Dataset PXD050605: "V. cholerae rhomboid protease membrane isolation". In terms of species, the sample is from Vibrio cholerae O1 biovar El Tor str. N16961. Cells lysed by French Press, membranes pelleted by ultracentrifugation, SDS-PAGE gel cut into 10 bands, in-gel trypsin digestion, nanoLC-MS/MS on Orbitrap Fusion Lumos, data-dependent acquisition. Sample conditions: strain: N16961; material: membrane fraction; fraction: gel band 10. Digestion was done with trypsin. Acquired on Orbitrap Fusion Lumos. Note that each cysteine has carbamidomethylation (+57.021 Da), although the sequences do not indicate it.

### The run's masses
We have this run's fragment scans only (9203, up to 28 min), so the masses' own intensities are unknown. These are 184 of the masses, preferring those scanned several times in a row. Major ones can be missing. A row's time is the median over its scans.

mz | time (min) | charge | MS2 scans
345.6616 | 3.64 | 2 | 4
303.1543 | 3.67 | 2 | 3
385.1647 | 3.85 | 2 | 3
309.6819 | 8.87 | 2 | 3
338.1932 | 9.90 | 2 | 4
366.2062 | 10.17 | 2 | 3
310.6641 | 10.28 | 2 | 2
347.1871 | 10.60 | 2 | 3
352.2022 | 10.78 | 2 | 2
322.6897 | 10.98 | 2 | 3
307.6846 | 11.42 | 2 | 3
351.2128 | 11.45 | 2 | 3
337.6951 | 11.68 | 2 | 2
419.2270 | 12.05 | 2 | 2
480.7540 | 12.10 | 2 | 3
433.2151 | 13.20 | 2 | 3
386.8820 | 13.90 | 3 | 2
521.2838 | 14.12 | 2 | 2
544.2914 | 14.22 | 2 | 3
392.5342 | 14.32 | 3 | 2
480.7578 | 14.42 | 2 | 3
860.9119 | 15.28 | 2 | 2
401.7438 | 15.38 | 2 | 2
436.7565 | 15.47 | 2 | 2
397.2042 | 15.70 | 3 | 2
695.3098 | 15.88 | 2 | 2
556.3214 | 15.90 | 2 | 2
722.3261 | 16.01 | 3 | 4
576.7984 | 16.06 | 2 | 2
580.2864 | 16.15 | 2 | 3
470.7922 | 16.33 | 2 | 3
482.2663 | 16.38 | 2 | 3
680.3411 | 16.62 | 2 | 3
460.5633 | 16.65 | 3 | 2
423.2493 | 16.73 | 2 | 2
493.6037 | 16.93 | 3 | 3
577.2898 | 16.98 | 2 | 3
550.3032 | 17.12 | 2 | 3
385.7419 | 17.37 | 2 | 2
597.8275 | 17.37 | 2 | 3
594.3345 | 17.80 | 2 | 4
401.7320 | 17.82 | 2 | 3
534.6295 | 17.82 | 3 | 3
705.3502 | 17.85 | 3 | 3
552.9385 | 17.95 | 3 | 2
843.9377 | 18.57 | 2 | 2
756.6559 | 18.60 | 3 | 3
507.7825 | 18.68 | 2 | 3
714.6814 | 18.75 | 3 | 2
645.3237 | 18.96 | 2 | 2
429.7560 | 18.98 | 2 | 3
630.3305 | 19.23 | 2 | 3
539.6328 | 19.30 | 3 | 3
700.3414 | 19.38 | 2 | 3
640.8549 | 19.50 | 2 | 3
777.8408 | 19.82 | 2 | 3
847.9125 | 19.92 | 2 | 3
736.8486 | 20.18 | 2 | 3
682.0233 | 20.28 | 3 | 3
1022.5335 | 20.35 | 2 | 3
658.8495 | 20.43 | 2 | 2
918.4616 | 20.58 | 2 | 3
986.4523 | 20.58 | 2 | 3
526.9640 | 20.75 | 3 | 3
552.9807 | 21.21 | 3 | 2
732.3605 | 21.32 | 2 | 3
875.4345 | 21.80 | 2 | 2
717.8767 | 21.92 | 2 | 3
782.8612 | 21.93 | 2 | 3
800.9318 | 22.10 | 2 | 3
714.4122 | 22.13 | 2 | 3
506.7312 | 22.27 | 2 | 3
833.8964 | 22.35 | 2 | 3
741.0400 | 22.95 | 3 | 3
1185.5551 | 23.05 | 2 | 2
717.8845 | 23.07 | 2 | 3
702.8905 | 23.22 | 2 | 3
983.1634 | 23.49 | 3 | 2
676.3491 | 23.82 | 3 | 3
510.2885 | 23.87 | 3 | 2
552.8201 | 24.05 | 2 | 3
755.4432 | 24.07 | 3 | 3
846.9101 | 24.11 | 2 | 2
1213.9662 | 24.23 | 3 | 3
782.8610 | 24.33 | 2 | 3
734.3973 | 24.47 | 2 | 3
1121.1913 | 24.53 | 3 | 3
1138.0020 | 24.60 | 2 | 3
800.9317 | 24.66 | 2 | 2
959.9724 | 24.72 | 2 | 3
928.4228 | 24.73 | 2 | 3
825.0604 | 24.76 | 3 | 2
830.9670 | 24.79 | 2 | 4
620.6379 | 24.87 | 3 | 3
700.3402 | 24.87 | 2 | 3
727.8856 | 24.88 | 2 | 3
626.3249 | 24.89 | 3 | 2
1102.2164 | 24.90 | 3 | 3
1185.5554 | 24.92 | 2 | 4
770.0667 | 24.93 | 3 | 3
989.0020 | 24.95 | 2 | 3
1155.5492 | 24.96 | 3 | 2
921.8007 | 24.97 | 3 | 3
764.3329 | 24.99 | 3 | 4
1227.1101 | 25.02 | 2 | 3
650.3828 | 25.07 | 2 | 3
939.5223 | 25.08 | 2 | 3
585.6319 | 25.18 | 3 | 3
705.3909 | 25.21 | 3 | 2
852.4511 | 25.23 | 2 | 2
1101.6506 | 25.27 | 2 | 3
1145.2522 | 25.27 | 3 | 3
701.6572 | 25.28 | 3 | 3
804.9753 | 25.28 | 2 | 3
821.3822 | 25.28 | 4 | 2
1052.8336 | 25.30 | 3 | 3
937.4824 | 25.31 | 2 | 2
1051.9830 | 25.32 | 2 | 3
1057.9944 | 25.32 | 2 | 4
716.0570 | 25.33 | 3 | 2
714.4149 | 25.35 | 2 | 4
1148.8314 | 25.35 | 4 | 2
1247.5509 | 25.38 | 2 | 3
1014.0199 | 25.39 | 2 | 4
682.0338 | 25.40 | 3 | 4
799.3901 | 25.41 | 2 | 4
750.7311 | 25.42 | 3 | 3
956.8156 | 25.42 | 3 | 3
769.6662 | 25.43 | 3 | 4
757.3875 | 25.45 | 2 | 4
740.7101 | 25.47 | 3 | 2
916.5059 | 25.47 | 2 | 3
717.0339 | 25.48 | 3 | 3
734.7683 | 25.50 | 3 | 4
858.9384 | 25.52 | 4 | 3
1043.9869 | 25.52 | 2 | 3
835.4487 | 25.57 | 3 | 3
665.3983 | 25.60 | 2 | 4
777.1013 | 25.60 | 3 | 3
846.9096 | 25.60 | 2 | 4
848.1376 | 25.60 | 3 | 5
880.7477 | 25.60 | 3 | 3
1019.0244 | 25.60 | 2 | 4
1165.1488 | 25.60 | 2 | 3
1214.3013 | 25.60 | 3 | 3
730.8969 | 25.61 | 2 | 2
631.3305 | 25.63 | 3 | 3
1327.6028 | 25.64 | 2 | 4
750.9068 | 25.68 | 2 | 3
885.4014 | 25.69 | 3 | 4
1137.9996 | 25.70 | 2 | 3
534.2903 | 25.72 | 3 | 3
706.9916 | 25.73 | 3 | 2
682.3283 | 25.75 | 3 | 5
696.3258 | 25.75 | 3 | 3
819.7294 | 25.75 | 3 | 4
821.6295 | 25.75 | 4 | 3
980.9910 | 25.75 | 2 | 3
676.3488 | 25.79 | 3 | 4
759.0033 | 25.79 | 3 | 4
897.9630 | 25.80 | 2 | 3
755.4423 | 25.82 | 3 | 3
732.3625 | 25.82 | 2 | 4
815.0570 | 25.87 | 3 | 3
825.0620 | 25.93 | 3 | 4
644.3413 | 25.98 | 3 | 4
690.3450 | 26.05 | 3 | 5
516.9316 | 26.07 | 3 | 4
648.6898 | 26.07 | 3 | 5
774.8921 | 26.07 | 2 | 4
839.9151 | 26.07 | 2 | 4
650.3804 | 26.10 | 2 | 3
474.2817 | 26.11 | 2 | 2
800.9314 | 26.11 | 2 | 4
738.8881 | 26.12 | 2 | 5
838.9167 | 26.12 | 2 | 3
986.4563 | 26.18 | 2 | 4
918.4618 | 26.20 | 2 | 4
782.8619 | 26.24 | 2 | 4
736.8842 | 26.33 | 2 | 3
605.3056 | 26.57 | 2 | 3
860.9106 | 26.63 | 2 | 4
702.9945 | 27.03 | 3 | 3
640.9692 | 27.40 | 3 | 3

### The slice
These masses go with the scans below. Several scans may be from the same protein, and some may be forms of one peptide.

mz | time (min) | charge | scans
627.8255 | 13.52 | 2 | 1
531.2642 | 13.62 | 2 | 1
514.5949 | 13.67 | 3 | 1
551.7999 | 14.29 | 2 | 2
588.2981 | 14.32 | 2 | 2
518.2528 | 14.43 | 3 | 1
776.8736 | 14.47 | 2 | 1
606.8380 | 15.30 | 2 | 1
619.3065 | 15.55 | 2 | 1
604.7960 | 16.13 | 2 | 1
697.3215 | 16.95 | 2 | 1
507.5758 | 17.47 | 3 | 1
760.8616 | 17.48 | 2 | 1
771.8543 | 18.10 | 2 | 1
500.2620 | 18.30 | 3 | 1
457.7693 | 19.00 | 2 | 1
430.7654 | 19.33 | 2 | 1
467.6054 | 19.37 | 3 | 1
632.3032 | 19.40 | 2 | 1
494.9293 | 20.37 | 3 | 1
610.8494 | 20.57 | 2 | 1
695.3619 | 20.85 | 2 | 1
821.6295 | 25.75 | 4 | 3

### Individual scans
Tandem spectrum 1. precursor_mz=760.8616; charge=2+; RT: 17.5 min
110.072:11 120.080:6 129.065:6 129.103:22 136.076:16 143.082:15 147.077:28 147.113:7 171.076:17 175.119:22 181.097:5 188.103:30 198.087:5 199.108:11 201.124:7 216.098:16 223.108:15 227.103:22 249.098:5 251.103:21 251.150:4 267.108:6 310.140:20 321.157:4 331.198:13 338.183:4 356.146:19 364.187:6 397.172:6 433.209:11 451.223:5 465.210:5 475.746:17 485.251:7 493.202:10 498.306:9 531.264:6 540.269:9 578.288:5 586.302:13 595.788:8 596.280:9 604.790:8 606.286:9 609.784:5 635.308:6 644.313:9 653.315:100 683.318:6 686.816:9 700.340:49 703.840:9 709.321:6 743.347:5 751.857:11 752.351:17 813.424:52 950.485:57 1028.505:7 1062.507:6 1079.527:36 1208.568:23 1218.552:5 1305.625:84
Top hit: NTPEEHLNTFYR (very strong, 99%)
Protein: Homoserine O-succinyltransferase (metAS, Q9KRM5)
Peaks accounted for: Imm-H at 110.072 | Imm-F at 120.080 | Imm-Y at 136.076 | y1 at 175.119 | internal TP-H2O at 181.097 | a2 at 188.103 | b2-H2O at 198.087 | internal TP at 199.108 | b2 at 216.098 | internal PE at 227.103 | internal EH-H2O at 249.098 | internal HL at 251.150 | internal EH at 267.108 | y2-NH3 at 321.157 | y2 at 338.183 | internal PEE at 356.146 | y7(2+) at 475.746 | y3 at 485.251 | internal PEEH at 493.202 | y8-H2O(2+) at 531.264 | y8(2+) at 540.269 | y4 at 586.302 | y9-H2O(2+) at 595.788 | y9-NH3(2+) at 596.280 | y9(2+) at 604.790 | internal PEEHL at 606.286 | y10-H2O(2+) at 644.313 | y10(2+) at 653.315 | y5-NH3 at 683.318 | y5 at 700.340 | y11(2+) at 703.840 | prec-H2O(2+) at 751.857 | prec-NH3(2+) at 752.351 | y6 at 813.424 | y7 at 950.485 | y8-NH3 at 1062.507 | y8 at 1079.527 | y9 at 1208.568 | y10 at 1305.625

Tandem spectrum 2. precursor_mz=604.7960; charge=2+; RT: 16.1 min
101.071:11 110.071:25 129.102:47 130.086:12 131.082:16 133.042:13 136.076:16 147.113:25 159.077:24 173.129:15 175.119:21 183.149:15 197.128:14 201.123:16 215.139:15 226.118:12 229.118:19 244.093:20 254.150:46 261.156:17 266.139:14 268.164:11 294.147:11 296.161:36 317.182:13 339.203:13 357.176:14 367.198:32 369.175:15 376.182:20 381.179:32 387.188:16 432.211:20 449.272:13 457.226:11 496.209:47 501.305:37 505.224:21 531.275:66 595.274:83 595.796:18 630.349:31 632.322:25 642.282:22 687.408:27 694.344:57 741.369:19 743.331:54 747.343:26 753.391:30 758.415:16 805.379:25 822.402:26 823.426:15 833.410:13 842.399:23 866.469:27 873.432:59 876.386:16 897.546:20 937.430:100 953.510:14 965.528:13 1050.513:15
Top hit: GTIDQVVDSM[Oxidation]K (very strong, 99%)
Protein: 1-acyl-sn-glycerol-3-phosphate acyltransferase (VC_2513, Q9KP63)
Peaks accounted for: Imm-Q at 101.071 | y1-H2O at 129.102 | y1-NH3 at 130.086 | a2 at 131.082 | y1 at 147.113 | b2 at 159.077 | b3-H2O at 254.150 | y2 at 294.147 | y3-CH4SO at 317.182 | internal IDQ at 357.176 | b4-H2O at 369.175 | y3 at 381.179 | b4 at 387.188 | y4-CH4SO at 432.211 | y4 at 496.209 | y5-CH4SO at 531.275 | y5 at 595.274 | prec-H2O(2+) at 595.796 | y6-CH4SO at 630.349 | y6 at 694.344 | y7-NH3 at 805.379 | y7 at 822.402 | y8-CH4SO at 873.432 | y8 at 937.430 | y9 at 1050.513

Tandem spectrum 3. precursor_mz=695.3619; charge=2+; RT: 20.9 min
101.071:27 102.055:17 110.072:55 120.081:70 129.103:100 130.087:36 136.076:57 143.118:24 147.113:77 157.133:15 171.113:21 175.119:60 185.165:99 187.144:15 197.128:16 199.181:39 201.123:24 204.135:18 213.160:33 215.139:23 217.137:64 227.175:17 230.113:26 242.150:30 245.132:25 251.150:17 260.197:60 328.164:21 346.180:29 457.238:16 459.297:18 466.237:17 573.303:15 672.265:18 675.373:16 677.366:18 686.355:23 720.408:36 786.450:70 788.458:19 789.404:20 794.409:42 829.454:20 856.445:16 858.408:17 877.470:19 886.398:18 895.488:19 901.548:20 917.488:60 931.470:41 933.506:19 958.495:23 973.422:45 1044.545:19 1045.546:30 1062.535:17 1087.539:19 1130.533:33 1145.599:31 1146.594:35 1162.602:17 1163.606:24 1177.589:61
Top hit: MITLHTNFGDIK (very strong, 99%)
Protein: Peptidyl-prolyl cis-trans isomerase (VC_1849, Q9KQZ8)
Peaks accounted for: Imm-H at 110.072 | Imm-F at 120.081 | y1-H2O at 129.103 | y1-NH3 at 130.087 | y1 at 147.113 | a2 at 217.137 | b2 at 245.132 | y2 at 260.197 | b3 at 346.180 | y8(2+) at 466.237 | y10(2+) at 573.303 | prec-H2O(2+) at 686.355 | y7 at 794.409 | y8 at 931.470 | b8 at 958.495 | y9 at 1044.545 | b10 at 1130.533 | y10 at 1145.599 | y10+i at 1146.594

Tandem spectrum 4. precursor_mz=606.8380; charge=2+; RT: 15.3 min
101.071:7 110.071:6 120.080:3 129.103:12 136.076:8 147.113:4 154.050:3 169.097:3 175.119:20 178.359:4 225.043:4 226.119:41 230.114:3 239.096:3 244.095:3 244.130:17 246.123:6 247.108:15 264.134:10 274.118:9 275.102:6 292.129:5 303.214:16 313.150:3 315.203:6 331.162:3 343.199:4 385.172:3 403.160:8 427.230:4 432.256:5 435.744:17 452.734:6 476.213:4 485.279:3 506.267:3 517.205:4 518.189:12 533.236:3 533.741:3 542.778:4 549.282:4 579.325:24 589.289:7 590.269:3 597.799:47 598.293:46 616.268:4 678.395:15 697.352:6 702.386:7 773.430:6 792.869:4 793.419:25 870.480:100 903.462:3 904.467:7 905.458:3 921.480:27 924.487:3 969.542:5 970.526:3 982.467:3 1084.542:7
Top hit: GSVVPANTIAQR (strong, 90%)
Protein: Isocitrate lyase (VC_0736, Q9KTZ4)
Peaks accounted for: Imm-Q at 101.071 | y1 at 175.119 | b3-H2O at 226.119 | b3 at 244.130 | a4 at 315.203 | b4 at 343.199 | y8-NH3(2+) at 427.230 | y8(2+) at 435.744 | y9(2+) at 485.279 | y6 at 702.386 | y7 at 773.430 | y8 at 870.480 | y9 at 969.542
Further peaks fit a co-eluting peptide: QYQDVFEKR (2+), giving b2 at 292.129 | y2 at 303.214 | y3 at 432.256 | y4 at 579.325 | y5 at 678.395 | y6 at 793.419 | y7 at 921.480 | y8 at 1084.542

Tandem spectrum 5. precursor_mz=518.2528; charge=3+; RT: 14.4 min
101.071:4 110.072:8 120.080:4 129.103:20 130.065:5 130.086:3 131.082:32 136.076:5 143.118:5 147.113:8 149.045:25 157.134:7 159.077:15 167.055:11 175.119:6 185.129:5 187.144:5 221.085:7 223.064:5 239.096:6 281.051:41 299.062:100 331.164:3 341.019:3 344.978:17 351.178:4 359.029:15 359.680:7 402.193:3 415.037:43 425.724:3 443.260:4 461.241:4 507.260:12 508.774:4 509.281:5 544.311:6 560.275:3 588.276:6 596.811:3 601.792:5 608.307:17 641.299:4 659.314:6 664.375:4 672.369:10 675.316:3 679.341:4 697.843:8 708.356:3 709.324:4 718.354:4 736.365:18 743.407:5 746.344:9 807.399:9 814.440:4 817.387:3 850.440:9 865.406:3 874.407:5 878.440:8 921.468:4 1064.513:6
Top hit: SASDKWAAGATGM[Oxidation]GVK (very strong, 99%)
Protein: Peptidase B (pepB, Q9KTX5)
Peaks accounted for: y1-H2O at 129.103 | y1-NH3 at 130.086 | a2 at 131.082 | y1 at 147.113 | b2 at 159.077 | y7-H2O(2+) at 331.164 | y8-H2O(2+) at 359.680 | y5-CH4SO at 443.260 | y5 at 507.260 | y6-CH4SO at 544.311 | y12(2+) at 596.811 | y6 at 608.307 | y8-CH4SO at 672.369 | b6 at 675.316 | y7 at 679.341 | y14(2+) at 697.843 | y8-H2O at 718.354 | y8 at 736.365 | y9-CH4SO at 743.407 | b7 at 746.344 | y9 at 807.399 | y10-CH4SO at 814.440 | b8 at 817.387 | b9 at 874.407 | y10 at 878.440 | y11 at 1064.513

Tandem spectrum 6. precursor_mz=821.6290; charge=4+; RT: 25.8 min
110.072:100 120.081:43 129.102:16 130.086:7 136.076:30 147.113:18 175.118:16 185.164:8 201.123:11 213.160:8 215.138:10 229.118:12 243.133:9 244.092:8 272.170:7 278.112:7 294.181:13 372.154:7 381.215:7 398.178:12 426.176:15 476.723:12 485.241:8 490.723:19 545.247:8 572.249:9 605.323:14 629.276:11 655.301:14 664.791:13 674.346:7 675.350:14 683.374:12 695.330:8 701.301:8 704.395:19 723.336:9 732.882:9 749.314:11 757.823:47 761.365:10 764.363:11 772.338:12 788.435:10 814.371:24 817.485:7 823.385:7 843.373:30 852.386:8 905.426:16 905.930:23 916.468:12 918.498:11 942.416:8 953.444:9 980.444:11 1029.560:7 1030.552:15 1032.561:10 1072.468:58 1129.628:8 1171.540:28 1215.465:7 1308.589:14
Top hit: not identified
Seems to contain ions of: SSNHFGAAAHYNAADIVTFHVGYENNSNFK (4+), giving y1 at 147.113 | y2 at 294.181 | b4 at 426.176 | b7 at 701.301 | b8 at 772.338 | b9 at 843.373 | y7 at 852.386 | y9 at 1072.468 | y10 at 1171.540 | y11 at 1308.589

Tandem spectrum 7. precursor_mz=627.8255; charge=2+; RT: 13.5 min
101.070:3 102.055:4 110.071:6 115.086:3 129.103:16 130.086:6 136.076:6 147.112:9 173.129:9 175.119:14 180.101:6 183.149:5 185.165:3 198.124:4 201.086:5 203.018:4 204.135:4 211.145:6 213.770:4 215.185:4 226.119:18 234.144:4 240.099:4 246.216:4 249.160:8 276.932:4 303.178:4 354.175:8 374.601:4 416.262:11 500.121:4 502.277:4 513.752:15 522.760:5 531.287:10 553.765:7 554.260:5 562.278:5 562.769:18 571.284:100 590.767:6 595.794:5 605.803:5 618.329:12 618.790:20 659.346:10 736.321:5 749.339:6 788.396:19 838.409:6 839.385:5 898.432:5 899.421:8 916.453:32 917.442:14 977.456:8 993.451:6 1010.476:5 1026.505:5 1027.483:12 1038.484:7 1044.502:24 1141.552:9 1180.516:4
Top hit: IPQQEQDLQR (very strong, 99%)
Protein: HTH-type transcriptional regulator MalT (malT, Q9KNF3)
Peaks accounted for: Imm-Q at 101.070 | Imm-E at 102.055 | y1 at 175.119 | a2 at 183.149 | internal PQ-CO at 198.124 | b2 at 211.145 | internal PQ at 226.119 | y2 at 303.178 | internal PQQ at 354.175 | y3 at 416.262 | y8-H2O(2+) at 513.752 | y8(2+) at 522.760 | y4 at 531.287 | y9-H2O(2+) at 562.278 | y9-NH3(2+) at 562.769 | y9(2+) at 571.284 | y5 at 659.346 | y6 at 788.396 | b7 at 839.385 | y7-H2O at 898.432 | y7-NH3 at 899.421 | y7 at 916.453 | y8-H2O at 1026.505 | y8-NH3 at 1027.483 | y8 at 1044.502 | y9 at 1141.552

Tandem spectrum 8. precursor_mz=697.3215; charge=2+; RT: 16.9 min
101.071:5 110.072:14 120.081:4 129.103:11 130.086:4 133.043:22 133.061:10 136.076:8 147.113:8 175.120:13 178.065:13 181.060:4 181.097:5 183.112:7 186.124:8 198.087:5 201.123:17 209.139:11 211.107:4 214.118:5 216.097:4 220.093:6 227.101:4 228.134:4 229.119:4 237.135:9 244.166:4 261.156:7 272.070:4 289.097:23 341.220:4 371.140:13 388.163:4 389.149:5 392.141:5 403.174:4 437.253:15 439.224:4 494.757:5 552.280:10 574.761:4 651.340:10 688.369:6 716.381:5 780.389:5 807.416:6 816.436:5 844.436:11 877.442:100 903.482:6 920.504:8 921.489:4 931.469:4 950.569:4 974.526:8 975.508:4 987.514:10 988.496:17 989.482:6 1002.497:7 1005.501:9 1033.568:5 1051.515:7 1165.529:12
Top hit: EVCQPEVDYVR (very strong, 99%)
Protein: Cyclic di-GMP phosphodiesterase CdgJ (cdgJ, Q9KVK6)
Peaks accounted for: Imm-Q at 101.071 | Imm-C(cam) at 133.043 | Imm-Y at 136.076 | y1 at 175.120 | a2 at 201.123 | b2-H2O at 211.107 | internal PE at 227.101 | b2 at 229.119 | internal CQ at 289.097 | b3-H2O at 371.140 | internal VCQ at 388.163 | b3 at 389.149 | y3 at 437.253 | y7(2+) at 439.224 | y4 at 552.280 | y9-NH3(2+) at 574.761 | y5 at 651.340 | y6 at 780.389 | y7 at 877.442 | y8 at 1005.501 | y9 at 1165.529

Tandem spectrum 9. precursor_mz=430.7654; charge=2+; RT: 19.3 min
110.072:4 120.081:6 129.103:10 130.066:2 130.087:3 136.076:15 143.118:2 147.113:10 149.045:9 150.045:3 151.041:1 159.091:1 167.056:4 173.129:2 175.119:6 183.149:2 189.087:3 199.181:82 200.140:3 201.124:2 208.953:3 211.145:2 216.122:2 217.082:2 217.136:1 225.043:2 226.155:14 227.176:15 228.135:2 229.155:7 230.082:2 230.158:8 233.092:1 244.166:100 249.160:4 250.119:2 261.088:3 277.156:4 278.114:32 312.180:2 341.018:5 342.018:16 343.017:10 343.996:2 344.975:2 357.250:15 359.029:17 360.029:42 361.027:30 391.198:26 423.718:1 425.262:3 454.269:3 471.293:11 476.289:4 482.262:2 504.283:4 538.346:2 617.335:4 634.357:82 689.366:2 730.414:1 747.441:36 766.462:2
Top hit: LLYNLPK (very strong, 99%)
Protein: Homoserine O-succinyltransferase (metAS, Q9KRM5)
Peaks accounted for: y1-H2O at 129.103 | y1-NH3 at 130.087 | Imm-Y at 136.076 | y1 at 147.113 | internal LP-CO at 183.149 | a2 at 199.181 | internal NL-CO at 200.140 | internal LP at 211.145 | y2-H2O at 226.155 | b2 at 227.176 | internal NL at 228.135 | y2 at 244.166 | internal LY-CO at 249.160 | internal YN-CO at 250.119 | internal LY at 277.156 | internal YN at 278.114 | y3 at 357.250 | internal LYN at 391.198 | y4-NH3 at 454.269 | y4 at 471.293 | a4 at 476.289 | b4 at 504.283 | y5-NH3 at 617.335 | y5 at 634.357 | y6-NH3 at 730.414 | y6 at 747.441

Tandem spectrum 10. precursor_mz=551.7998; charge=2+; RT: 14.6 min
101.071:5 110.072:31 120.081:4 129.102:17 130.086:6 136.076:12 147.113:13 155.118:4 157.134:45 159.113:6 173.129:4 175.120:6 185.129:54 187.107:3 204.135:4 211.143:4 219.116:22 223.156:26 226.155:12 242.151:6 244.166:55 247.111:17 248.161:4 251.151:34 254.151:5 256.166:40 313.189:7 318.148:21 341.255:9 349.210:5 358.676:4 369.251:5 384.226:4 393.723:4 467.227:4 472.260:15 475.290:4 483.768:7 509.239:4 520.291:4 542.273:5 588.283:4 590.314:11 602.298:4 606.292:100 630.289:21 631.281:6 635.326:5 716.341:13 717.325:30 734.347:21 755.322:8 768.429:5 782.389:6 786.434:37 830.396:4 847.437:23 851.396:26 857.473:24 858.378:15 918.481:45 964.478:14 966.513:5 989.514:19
Top hit: LAALQPCTTK (very strong, 99%)
Protein: Regulator of sigma D (VC_0330, Q9KV28)
Peaks accounted for: Imm-Q at 101.071 | y1-H2O at 129.102 | y1-NH3 at 130.086 | y1 at 147.113 | a2 at 157.134 | b2 at 185.129 | internal LQ at 242.151 | y2 at 248.161 | b3 at 256.166 | internal ALQ at 313.189 | a4 at 341.255 | y3 at 349.210 | y6-H2O(2+) at 358.676 | b4 at 369.251 | internal AALQ at 384.226 | y4 at 509.239 | y5-H2O at 588.283 | y5 at 606.292 | y6-H2O at 716.341 | y6-NH3 at 717.325 | y6 at 734.347 | y7 at 847.437 | y8 at 918.481 | y9 at 989.514
Further peaks fit a co-eluting peptide: HLSEYPMPK (2+), giving y2 at 244.166 | b2 at 251.151 | b4 at 467.227 | y4 at 472.260 | b5 at 630.289 | y5 at 635.326 | y7 at 851.396 | b7 at 858.378 | y8 at 964.478

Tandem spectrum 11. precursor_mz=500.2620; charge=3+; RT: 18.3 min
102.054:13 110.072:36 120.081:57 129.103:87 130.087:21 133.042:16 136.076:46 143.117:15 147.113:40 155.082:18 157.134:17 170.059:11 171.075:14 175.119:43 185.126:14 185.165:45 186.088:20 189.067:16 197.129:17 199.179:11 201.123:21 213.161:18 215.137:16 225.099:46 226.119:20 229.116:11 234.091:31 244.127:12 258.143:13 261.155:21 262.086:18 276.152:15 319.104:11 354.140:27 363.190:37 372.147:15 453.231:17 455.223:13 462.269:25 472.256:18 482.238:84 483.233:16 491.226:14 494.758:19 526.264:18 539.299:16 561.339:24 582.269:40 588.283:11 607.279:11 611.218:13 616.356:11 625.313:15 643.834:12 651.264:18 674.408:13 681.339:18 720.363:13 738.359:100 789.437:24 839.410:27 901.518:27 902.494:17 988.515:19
Top hit: HM[Oxidation]PDNLTLVVTSR (strong, 90%)
Protein: HTH-type transcriptional regulator MalT (malT, Q9KNF3)
Peaks accounted for: Imm-H at 110.072 | y1 at 175.119 | b6-NH3(2+) at 354.140 | y4 at 462.269 | y5 at 561.339 | b5 at 611.218 | y6 at 674.408

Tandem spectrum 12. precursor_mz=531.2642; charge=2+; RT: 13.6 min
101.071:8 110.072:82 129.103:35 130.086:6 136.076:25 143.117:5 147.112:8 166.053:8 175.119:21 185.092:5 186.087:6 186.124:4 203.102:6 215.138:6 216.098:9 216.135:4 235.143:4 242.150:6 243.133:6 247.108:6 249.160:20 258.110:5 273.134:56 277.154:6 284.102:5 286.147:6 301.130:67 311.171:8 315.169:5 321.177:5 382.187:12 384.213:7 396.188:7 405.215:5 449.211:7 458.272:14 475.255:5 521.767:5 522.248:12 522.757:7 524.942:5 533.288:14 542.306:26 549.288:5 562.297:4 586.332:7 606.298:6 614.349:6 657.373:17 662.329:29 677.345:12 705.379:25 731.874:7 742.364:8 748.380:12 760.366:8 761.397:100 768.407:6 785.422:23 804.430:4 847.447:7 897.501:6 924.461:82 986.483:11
Top hit: HYVEMVQR (very strong, 99%)
Protein: Isocitrate lyase (VC_0736, Q9KTZ4)
Peaks accounted for: Imm-Q at 101.071 | Imm-H at 110.072 | Imm-Y at 136.076 | y1 at 175.119 | a2 at 273.134 | b2 at 301.130 | b3-H2O at 382.187 | y4 at 533.288 | y5 at 662.329 | y6 at 761.397 | y7 at 924.461

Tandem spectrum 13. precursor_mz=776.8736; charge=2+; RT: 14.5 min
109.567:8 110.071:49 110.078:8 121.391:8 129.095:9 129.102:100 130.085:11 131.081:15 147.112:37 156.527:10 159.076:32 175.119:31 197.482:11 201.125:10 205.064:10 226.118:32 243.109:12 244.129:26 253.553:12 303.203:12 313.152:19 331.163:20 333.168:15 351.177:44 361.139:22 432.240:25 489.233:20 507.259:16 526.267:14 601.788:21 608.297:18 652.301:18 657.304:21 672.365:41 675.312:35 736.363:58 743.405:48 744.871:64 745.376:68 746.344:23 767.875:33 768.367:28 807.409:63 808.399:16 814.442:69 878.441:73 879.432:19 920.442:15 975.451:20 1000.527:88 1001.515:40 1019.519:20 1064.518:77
The same neutral mass as scan 5, in a different charge state and at about the same time. The peaks in common include scan 5's b7, y1, y5, y6, y8, y9, y10 and y11.
Top hit: SASDKWAAGATGM[Oxidation]GVK (very strong, 99%)
Protein: Peptidase B (pepB, Q9KTX5)
Peaks accounted for: y1-H2O at 129.102 | y1-NH3 at 130.085 | a2 at 131.081 | y1 at 147.112 | b2 at 159.076 | y3 at 303.203 | internal SDK-H2O at 313.152 | internal SDK at 331.163 | b4 at 361.139 | b5 at 489.233 | y5 at 507.259 | y6 at 608.297 | b6-H2O at 657.304 | y8-CH4SO at 672.365 | b6 at 675.312 | y8 at 736.363 | y9-CH4SO at 743.405 | prec-CH4SO(2+) at 744.871 | prec-CH4SO(2+)+i at 745.376 | b7 at 746.344 | prec-H2O(2+) at 767.875 | prec-NH3(2+) at 768.367 | y9 at 807.409 | y10-CH4SO at 814.442 | y10 at 878.441 | y11 at 1064.518

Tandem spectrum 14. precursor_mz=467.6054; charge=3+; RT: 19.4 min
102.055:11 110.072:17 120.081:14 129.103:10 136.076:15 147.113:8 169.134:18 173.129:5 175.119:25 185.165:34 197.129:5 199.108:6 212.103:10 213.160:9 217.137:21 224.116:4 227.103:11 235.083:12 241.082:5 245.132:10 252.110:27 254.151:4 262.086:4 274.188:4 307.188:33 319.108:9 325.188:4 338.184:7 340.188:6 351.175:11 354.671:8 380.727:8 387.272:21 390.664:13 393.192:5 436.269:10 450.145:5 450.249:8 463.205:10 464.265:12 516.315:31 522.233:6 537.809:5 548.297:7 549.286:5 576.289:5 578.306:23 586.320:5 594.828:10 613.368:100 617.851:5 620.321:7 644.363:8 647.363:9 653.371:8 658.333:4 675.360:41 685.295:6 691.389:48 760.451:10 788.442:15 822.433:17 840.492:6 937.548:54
Top hit: LVNHPNIPELVR (very strong, 99%)
Protein: HTH-type transcriptional regulator MalT (malT, Q9KNF3)
Peaks accounted for: Imm-E at 102.055 | Imm-H at 110.072 | y1 at 175.119 | a2 at 185.165 | internal PE-CO at 199.108 | internal PN at 212.103 | b2 at 213.160 | internal NH-CO at 224.116 | internal PE at 227.103 | internal NH at 252.110 | y2 at 274.188 | y5(2+) at 307.188 | internal PNI at 325.188 | b6(2+) at 338.184 | internal IPE at 340.188 | internal VNH at 351.175 | y3 at 387.272 | a4 at 436.269 | internal NHPN at 463.205 | b4 at 464.265 | y4 at 516.315 | y9(2+) at 537.809 | y10-NH3(2+) at 586.320 | y10(2+) at 594.828 | y5 at 613.368 | y11(2+) at 644.363 | a6 at 647.363 | b6-NH3 at 658.333 | b6 at 675.360 | a7 at 760.451 | b7 at 788.442 | y7 at 840.492 | y8 at 937.548
Further peaks fit a co-eluting peptide: LMIQQFR (2+), giving b2 at 245.132 | y3 at 450.249 | y4 at 578.306 | y5 at 691.389 | y6 at 822.433

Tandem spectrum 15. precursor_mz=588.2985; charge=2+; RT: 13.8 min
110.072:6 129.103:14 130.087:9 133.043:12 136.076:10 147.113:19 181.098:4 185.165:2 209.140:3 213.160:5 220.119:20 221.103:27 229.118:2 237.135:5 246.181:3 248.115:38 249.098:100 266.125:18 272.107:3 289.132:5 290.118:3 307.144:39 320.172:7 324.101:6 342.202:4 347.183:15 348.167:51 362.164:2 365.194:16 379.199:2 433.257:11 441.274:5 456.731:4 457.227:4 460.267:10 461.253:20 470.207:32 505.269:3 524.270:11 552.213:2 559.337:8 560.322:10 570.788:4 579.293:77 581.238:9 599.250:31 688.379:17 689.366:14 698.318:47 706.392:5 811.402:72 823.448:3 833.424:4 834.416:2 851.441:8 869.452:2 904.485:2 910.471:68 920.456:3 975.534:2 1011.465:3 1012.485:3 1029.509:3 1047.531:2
Top hit: QHVIVEYCK (very strong, 99%)
Protein: Regulator of sigma D (VC_0330, Q9KV28)
Peaks accounted for: Imm-H at 110.072 | y1-H2O at 129.103 | y1-NH3 at 130.087 | Imm-C(cam) at 133.043 | Imm-Y at 136.076 | y1 at 147.113 | internal VI-CO at 185.165 | internal HV-CO at 209.140 | internal VI at 213.160 | internal VE at 229.118 | internal HV at 237.135 | b2-H2O at 248.115 | b2-NH3 at 249.098 | b2 at 266.125 | y2-H2O at 289.132 | y2-NH3 at 290.118 | y2 at 307.144 | internal YC at 324.101 | internal IVE at 342.202 | b3-H2O at 347.183 | b3-NH3 at 348.167 | b3 at 365.194 | internal VIVE at 441.274 | b4-H2O at 460.267 | b4-NH3 at 461.253 | y3 at 470.207 | internal IVEY at 505.269 | y8(2+) at 524.270 | internal VEYC at 552.213 | b5-H2O at 559.337 | b5-NH3 at 560.322 | prec-H2O(2+) at 579.293 | y4-H2O at 581.238 | y4 at 599.250 | b6-H2O at 688.379 | b6-NH3 at 689.366 | y5 at 698.318 | b6 at 706.392 | y6 at 811.402 | b7-H2O at 851.441 | b7 at 869.452 | y7 at 910.471 | b8-H2O at 1011.465 | y8 at 1047.531

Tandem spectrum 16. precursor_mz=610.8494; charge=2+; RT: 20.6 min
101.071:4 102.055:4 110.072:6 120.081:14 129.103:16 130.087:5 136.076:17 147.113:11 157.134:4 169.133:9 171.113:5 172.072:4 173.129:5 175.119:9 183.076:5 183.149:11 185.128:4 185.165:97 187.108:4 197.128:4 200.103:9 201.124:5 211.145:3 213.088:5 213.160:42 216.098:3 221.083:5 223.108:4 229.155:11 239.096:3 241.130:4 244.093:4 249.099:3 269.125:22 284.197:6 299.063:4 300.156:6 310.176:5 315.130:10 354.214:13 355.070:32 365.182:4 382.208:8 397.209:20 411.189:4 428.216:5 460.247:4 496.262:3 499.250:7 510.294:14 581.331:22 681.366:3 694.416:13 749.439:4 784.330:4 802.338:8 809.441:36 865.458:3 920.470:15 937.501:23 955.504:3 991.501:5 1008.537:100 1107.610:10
Top hit: LVAQDIALSYK (very strong, 99%)
Protein: Cyclic di-GMP phosphodiesterase CdgJ (cdgJ, Q9KVK6)
Peaks accounted for: Imm-Q at 101.071 | y1-H2O at 129.103 | y1-NH3 at 130.087 | Imm-Y at 136.076 | y1 at 147.113 | internal IA-CO at 157.134 | internal VA at 171.113 | internal LS-CO at 173.129 | internal IA at 185.128 | a2 at 185.165 | internal AQ at 200.103 | internal LS at 201.124 | b2 at 213.160 | internal QD-CO at 216.098 | internal QD at 244.093 | b3 at 284.197 | internal DIA at 300.156 | y2 at 310.176 | internal AQD at 315.130 | y3 at 397.209 | internal AQDI at 428.216 | y8-H2O(2+) at 460.247 | y9-NH3(2+) at 496.262 | y4 at 510.294 | y5 at 581.331 | y6 at 694.416 | y7 at 809.441 | y8-NH3 at 920.470 | y8 at 937.501 | y9 at 1008.537 | y10 at 1107.610

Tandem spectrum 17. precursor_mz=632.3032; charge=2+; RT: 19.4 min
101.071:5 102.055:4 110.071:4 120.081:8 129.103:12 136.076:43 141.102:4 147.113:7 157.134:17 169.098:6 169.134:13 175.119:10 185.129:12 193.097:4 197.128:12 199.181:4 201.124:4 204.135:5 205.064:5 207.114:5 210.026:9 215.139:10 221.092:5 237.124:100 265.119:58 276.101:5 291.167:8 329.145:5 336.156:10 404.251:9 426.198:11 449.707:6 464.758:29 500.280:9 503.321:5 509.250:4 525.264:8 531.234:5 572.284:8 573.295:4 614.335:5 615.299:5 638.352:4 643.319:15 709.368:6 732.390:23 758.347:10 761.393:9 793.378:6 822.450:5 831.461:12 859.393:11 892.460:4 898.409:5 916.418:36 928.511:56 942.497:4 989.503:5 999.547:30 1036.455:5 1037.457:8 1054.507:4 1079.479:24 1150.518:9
Top hit: LAYGTDASFYR (very strong, 99%)
Protein: D-lactate dehydrogenase (cytochrome) (VC_A0985, Q9KKW5)
Peaks accounted for: Imm-F at 120.081 | Imm-Y at 136.076 | a2 at 157.134 | y1 at 175.119 | b2 at 185.129 | y8-H2O(2+) at 449.707 | y9-H2O(2+) at 531.234 | y4 at 572.284 | y5 at 643.319 | y6 at 758.347 | y7 at 859.393 | y8-H2O at 898.409 | y8 at 916.418 | y9 at 1079.479 | y10 at 1150.518
Further peaks fit a co-eluting peptide: TYAPVNDVLSGK (2+), giving y1 at 147.113 | y2 at 204.135 | b2 at 265.119 | y3 at 291.167 | b3 at 336.156 | y4 at 404.251 | y5 at 503.321 | y7 at 732.390 | y8 at 831.461 | y9 at 928.511 | y10 at 999.547

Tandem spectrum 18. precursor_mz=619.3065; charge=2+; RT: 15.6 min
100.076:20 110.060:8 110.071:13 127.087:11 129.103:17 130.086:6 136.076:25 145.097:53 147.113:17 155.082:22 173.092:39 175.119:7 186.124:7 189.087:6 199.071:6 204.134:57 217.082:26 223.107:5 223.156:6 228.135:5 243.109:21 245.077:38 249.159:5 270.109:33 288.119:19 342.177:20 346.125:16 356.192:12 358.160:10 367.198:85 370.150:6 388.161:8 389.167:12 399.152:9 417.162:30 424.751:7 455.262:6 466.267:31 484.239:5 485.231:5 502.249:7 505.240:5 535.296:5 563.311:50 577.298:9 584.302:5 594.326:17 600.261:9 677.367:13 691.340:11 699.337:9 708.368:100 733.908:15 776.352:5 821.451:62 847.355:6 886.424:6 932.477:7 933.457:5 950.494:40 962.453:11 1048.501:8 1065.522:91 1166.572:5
Top hit: ATDEINQVYGK (very strong, 99%)
Protein: Regulator of sigma D (VC_0330, Q9KV28)
Peaks accounted for: y1-H2O at 129.103 | y1-NH3 at 130.086 | Imm-Y at 136.076 | a2 at 145.097 | y1 at 147.113 | b2-H2O at 155.082 | b2 at 173.092 | y2-H2O at 186.124 | internal TD-CO at 189.087 | internal TD-H2O at 199.071 | y2 at 204.134 | internal TD at 217.082 | internal IN at 228.135 | internal NQ at 243.109 | internal DE at 245.077 | b3-H2O at 270.109 | b3 at 288.119 | internal NQV at 342.177 | internal TDE at 346.125 | internal INQ at 356.192 | internal DEI at 358.160 | y3 at 367.198 | a4 at 389.167 | b4-H2O at 399.152 | b4 at 417.162 | internal INQV at 455.262 | y4 at 466.267 | internal NQVY at 505.240 | y5-NH3 at 577.298 | y5 at 594.326 | y6-NH3 at 691.340 | y6 at 708.368 | y7 at 821.451 | y8-H2O at 932.477 | y8 at 950.494 | y9-NH3 at 1048.501 | y9 at 1065.522 | y10 at 1166.572

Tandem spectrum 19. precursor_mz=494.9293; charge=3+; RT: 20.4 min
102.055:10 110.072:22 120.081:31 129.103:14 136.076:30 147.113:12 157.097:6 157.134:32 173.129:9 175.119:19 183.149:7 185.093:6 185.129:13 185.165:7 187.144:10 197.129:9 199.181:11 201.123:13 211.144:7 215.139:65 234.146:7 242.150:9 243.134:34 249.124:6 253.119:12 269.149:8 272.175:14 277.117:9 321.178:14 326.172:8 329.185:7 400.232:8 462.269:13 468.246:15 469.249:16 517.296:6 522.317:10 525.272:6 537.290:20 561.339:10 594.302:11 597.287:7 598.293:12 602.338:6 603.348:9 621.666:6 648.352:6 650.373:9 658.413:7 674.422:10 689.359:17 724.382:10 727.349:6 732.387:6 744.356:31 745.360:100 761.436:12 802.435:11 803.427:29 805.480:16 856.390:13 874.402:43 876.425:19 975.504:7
Relative to scan 11, this peptide measures about 16.00 Da lighter. Recurring here: scan 11's y1, y4, y5 and y6.
Top hit: HMPDNLTLVVTSR (strong, 90%)
Protein: HTH-type transcriptional regulator MalT (malT, Q9KNF3)
Peaks accounted for: Imm-H at 110.072 | y1 at 175.119 | y4 at 462.269 | y5 at 561.339 | y6 at 674.422
Further peaks fit a co-eluting peptide: LEFEFSSK (2+), giving y1 at 147.113 | y2 at 234.146 | b2 at 243.134 | y3 at 321.178 | y4 at 468.246 | y5 at 597.287 | y6 at 744.356

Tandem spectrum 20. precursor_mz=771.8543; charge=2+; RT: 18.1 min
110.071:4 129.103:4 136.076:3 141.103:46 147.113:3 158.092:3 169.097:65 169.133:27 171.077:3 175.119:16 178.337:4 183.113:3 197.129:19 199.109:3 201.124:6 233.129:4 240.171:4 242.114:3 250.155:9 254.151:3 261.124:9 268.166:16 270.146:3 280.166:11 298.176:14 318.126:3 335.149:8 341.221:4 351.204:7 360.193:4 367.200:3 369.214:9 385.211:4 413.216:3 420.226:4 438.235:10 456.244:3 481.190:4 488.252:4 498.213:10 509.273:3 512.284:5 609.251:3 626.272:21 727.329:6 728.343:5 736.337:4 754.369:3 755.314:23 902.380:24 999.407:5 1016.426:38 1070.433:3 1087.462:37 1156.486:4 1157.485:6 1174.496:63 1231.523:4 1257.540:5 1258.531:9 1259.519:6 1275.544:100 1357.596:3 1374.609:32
Top hit: APVTSANFEQYCR (very strong, 99%)
Protein: Peptidyl-prolyl cis-trans isomerase (VC_1849, Q9KQZ8)
Peaks accounted for: Imm-Y at 136.076 | a2 at 141.103 | y1-NH3 at 158.092 | b2 at 169.097 | internal PV-CO at 169.133 | y1 at 175.119 | internal VT-H2O at 183.113 | internal PV at 197.129 | internal VT at 201.124 | a3 at 240.171 | b3-H2O at 250.155 | b3 at 268.166 | internal PVT-H2O at 280.166 | internal PVT at 298.176 | y2-NH3 at 318.126 | y2 at 335.149 | a4 at 341.221 | b4-H2O at 351.204 | b4 at 369.214 | internal PVTS at 385.211 | b5-H2O at 438.235 | b5 at 456.244 | y3-NH3 at 481.190 | y3 at 498.213 | b6-H2O at 509.273 | y4-NH3 at 609.251 | y4 at 626.272 | y12-H2O(2+) at 727.329 | y12(2+) at 736.337 | y5 at 755.314 | y6 at 902.380 | y7-NH3 at 999.407 | y7 at 1016.426 | y8-NH3 at 1070.433 | y8 at 1087.462 | y9-H2O at 1156.486 | y9 at 1174.496 | y10-H2O at 1257.540 | y10 at 1275.544 | y11-NH3 at 1357.596 | y11 at 1374.609

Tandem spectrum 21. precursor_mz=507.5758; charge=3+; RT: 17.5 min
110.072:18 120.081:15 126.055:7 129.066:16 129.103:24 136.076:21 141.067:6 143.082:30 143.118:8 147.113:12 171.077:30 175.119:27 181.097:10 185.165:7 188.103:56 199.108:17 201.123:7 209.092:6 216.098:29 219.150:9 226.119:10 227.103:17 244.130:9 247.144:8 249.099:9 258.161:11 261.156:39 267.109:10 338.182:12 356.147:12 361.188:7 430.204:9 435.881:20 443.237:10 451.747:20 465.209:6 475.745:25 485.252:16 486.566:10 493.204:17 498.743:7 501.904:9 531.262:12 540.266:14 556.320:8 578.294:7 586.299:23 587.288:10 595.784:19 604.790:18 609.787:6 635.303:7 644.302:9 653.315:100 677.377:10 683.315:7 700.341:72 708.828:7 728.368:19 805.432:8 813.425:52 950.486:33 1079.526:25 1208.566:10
The same neutral mass as scan 1, at another charge and at about the same time. Recurring here: scan 1's y6, y7, y7(2+), y8, y8(2+), y9, y9(2+) and y10(2+).
Top hit: NTPEEHLNTFYR (very strong, 99%)
Protein: Homoserine O-succinyltransferase (metAS, Q9KRM5)
Peaks accounted for: Imm-H at 110.072 | Imm-F at 120.081 | Imm-Y at 136.076 | y1 at 175.119 | internal TP-H2O at 181.097 | a2 at 188.103 | internal TP at 199.108 | internal PE-H2O at 209.092 | b2 at 216.098 | internal PE at 227.103 | internal EH-H2O at 249.099 | internal EH at 267.109 | y2 at 338.182 | internal PEE at 356.147 | y10(3+) at 435.881 | y7(2+) at 475.745 | y3 at 485.252 | internal PEEH at 493.204 | prec-NH3(3+) at 501.904 | y8-H2O(2+) at 531.262 | y8(2+) at 540.266 | y4 at 586.299 | y9-H2O(2+) at 595.784 | y9(2+) at 604.790 | y10(2+) at 653.315 | y5-NH3 at 683.315 | y5 at 700.341 | y6 at 813.425 | y7 at 950.486 | y8 at 1079.526 | y9 at 1208.566

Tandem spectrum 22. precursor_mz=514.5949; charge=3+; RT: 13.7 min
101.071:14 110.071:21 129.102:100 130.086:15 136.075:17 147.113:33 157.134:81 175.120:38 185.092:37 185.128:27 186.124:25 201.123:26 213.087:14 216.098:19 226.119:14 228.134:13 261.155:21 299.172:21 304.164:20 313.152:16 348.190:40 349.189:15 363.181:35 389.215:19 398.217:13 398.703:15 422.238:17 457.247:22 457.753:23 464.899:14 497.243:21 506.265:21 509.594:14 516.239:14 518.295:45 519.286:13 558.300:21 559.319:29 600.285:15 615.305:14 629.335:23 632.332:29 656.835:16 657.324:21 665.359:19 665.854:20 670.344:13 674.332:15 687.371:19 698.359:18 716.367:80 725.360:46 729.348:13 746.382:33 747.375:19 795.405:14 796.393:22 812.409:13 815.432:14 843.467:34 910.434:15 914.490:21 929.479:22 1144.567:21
Top hit: DPIRNEANNGLSNK (very strong, 99%)
Protein: Peptidyl-prolyl cis-trans isomerase (VC_1849, Q9KQZ8)
Peaks accounted for: y1-H2O at 129.102 | y1-NH3 at 130.086 | y1 at 147.113 | a2 at 185.092 | b2 at 213.087 | y2 at 261.155 | y3 at 348.190 | b6(2+) at 363.181 | b7(2+) at 398.703 | y5 at 518.295 | y11-NH3(2+) at 600.285 | y6-NH3 at 615.305 | y6 at 632.332 | y12-NH3(2+) at 656.835 | y12(2+) at 665.359 | y12(2+)+i at 665.854 | b6 at 725.360 | y7-NH3 at 729.348 | y7 at 746.382 | b7 at 796.393 | b8 at 910.434

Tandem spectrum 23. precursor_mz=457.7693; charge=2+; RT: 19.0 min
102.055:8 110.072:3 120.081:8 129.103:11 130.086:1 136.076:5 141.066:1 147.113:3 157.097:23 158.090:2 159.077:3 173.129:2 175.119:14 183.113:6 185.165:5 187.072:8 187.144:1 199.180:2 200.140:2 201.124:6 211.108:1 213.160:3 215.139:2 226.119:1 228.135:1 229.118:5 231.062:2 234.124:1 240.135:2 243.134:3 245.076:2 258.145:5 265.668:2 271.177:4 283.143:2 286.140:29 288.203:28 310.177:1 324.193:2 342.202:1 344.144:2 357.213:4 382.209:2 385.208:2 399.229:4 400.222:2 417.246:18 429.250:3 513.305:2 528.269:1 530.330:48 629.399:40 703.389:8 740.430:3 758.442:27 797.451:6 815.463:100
Top hit: VGEVLELR (very strong, 99%)
Protein: Regulator of sigma D (VC_0330, Q9KV28)
Peaks accounted for: Imm-E at 102.055 | a2 at 129.103 | b2 at 157.097 | y1-NH3 at 158.090 | internal GE-CO at 159.077 | y1 at 175.119 | internal VL-CO at 185.165 | internal GE at 187.072 | internal EV-CO at 201.124 | internal EV-H2O at 211.108 | internal VL at 213.160 | internal LE-CO at 215.139 | internal EV at 229.118 | internal LE at 243.134 | a3 at 258.145 | y4(2+) at 265.668 | y2-NH3 at 271.177 | b3 at 286.140 | y2 at 288.203 | internal EVL-H2O at 324.193 | internal EVL at 342.202 | a4 at 357.213 | b4 at 385.208 | y3-NH3 at 400.222 | y3 at 417.246 | y4-NH3 at 513.305 | y4 at 530.330 | y5 at 629.399 | y6 at 758.442 | y7-H2O at 797.451 | y7 at 815.463

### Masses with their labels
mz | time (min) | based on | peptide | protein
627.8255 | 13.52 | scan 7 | IPQQEQDLQR | malT
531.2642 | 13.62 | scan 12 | HYVEMVQR | Isocitrate lyase (Q9KTZ4)
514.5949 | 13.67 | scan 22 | DPIRNEANNGLSNK | Peptidyl-prolyl cis-trans isomerase (Q9KQZ8)
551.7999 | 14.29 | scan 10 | LAALQPCTTK | Regulator of sigma D (Q9KV28)
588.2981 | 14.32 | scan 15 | QHVIVEYCK | Regulator of sigma D (Q9KV28)
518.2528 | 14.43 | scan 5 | SASDKWAAGATGM[Oxidation]GVK | pepB
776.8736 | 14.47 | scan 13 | SASDKWAAGATGM[Oxidation]GVK | pepB
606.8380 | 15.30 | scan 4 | GSVVPANTIAQR | Isocitrate lyase (Q9KTZ4)
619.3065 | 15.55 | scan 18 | ATDEINQVYGK | Regulator of sigma D (Q9KV28)
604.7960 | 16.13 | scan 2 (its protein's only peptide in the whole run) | GTIDQVVDSM[Oxidation]K | 1-acyl-sn-glycerol-3-phosphate acyltransferase (Q9KP63) (rests on one peptide)
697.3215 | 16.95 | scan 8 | EVCQPEVDYVR | cdgJ
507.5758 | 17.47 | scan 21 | NTPEEHLNTFYR | metAS
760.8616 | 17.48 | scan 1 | NTPEEHLNTFYR | metAS
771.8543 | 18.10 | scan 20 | APVTSANFEQYCR | Peptidyl-prolyl cis-trans isomerase (Q9KQZ8)
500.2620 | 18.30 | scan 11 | HM[Oxidation]PDNLTLVVTSR | malT
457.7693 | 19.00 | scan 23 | VGEVLELR | Regulator of sigma D (Q9KV28)
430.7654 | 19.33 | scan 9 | LLYNLPK | metAS
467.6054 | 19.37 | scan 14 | LVNHPNIPELVR | malT
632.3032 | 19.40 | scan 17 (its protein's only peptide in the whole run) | LAYGTDASFYR | D-lactate dehydrogenase (cytochrome) (Q9KKW5) (rests on one peptide)
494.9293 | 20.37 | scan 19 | HMPDNLTLVVTSR | malT
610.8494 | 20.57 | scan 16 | LVAQDIALSYK | cdgJ
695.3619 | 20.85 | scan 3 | MITLHTNFGDIK | Peptidyl-prolyl cis-trans isomerase (Q9KQZ8)
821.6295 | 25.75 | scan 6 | not assigned | -

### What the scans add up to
- Scans 1, 9 and 21: 2 peptides of Homoserine O-succinyltransferase (metAS, Q9KRM5). These scans cover residues 79-90 and 151-157 of its 313 residues.
- Scans 3, 20 and 22: 3 peptides of Peptidyl-prolyl cis-trans isomerase (VC_1849, Q9KQZ8). These scans cover residues 1-12, 20-32 and 66-79 of its 164 residues.
- Scans 4 and 12: 2 peptides of Isocitrate lyase (VC_0736, Q9KTZ4). These scans cover residues 39-50 and 379-386 of its 437 residues.
- Scans 7, 11, 14 and 19: 3 peptides of HTH-type transcriptional regulator MalT (malT, Q9KNF3). These scans cover residues 148-160, 336-345 and 824-835 of its 902 residues.
- Scans 8 and 16: 2 peptides of Cyclic di-GMP phosphodiesterase CdgJ (cdgJ, Q9KVK6). These scans cover residues 239-249 and 253-263 of its 432 residues.
- Scans 10, 15, 18 and 23: 4 peptides of Regulator of sigma D (VC_0330, Q9KV28). These scans cover residues 29-47, 92-102 and 136-143 of its 164 residues.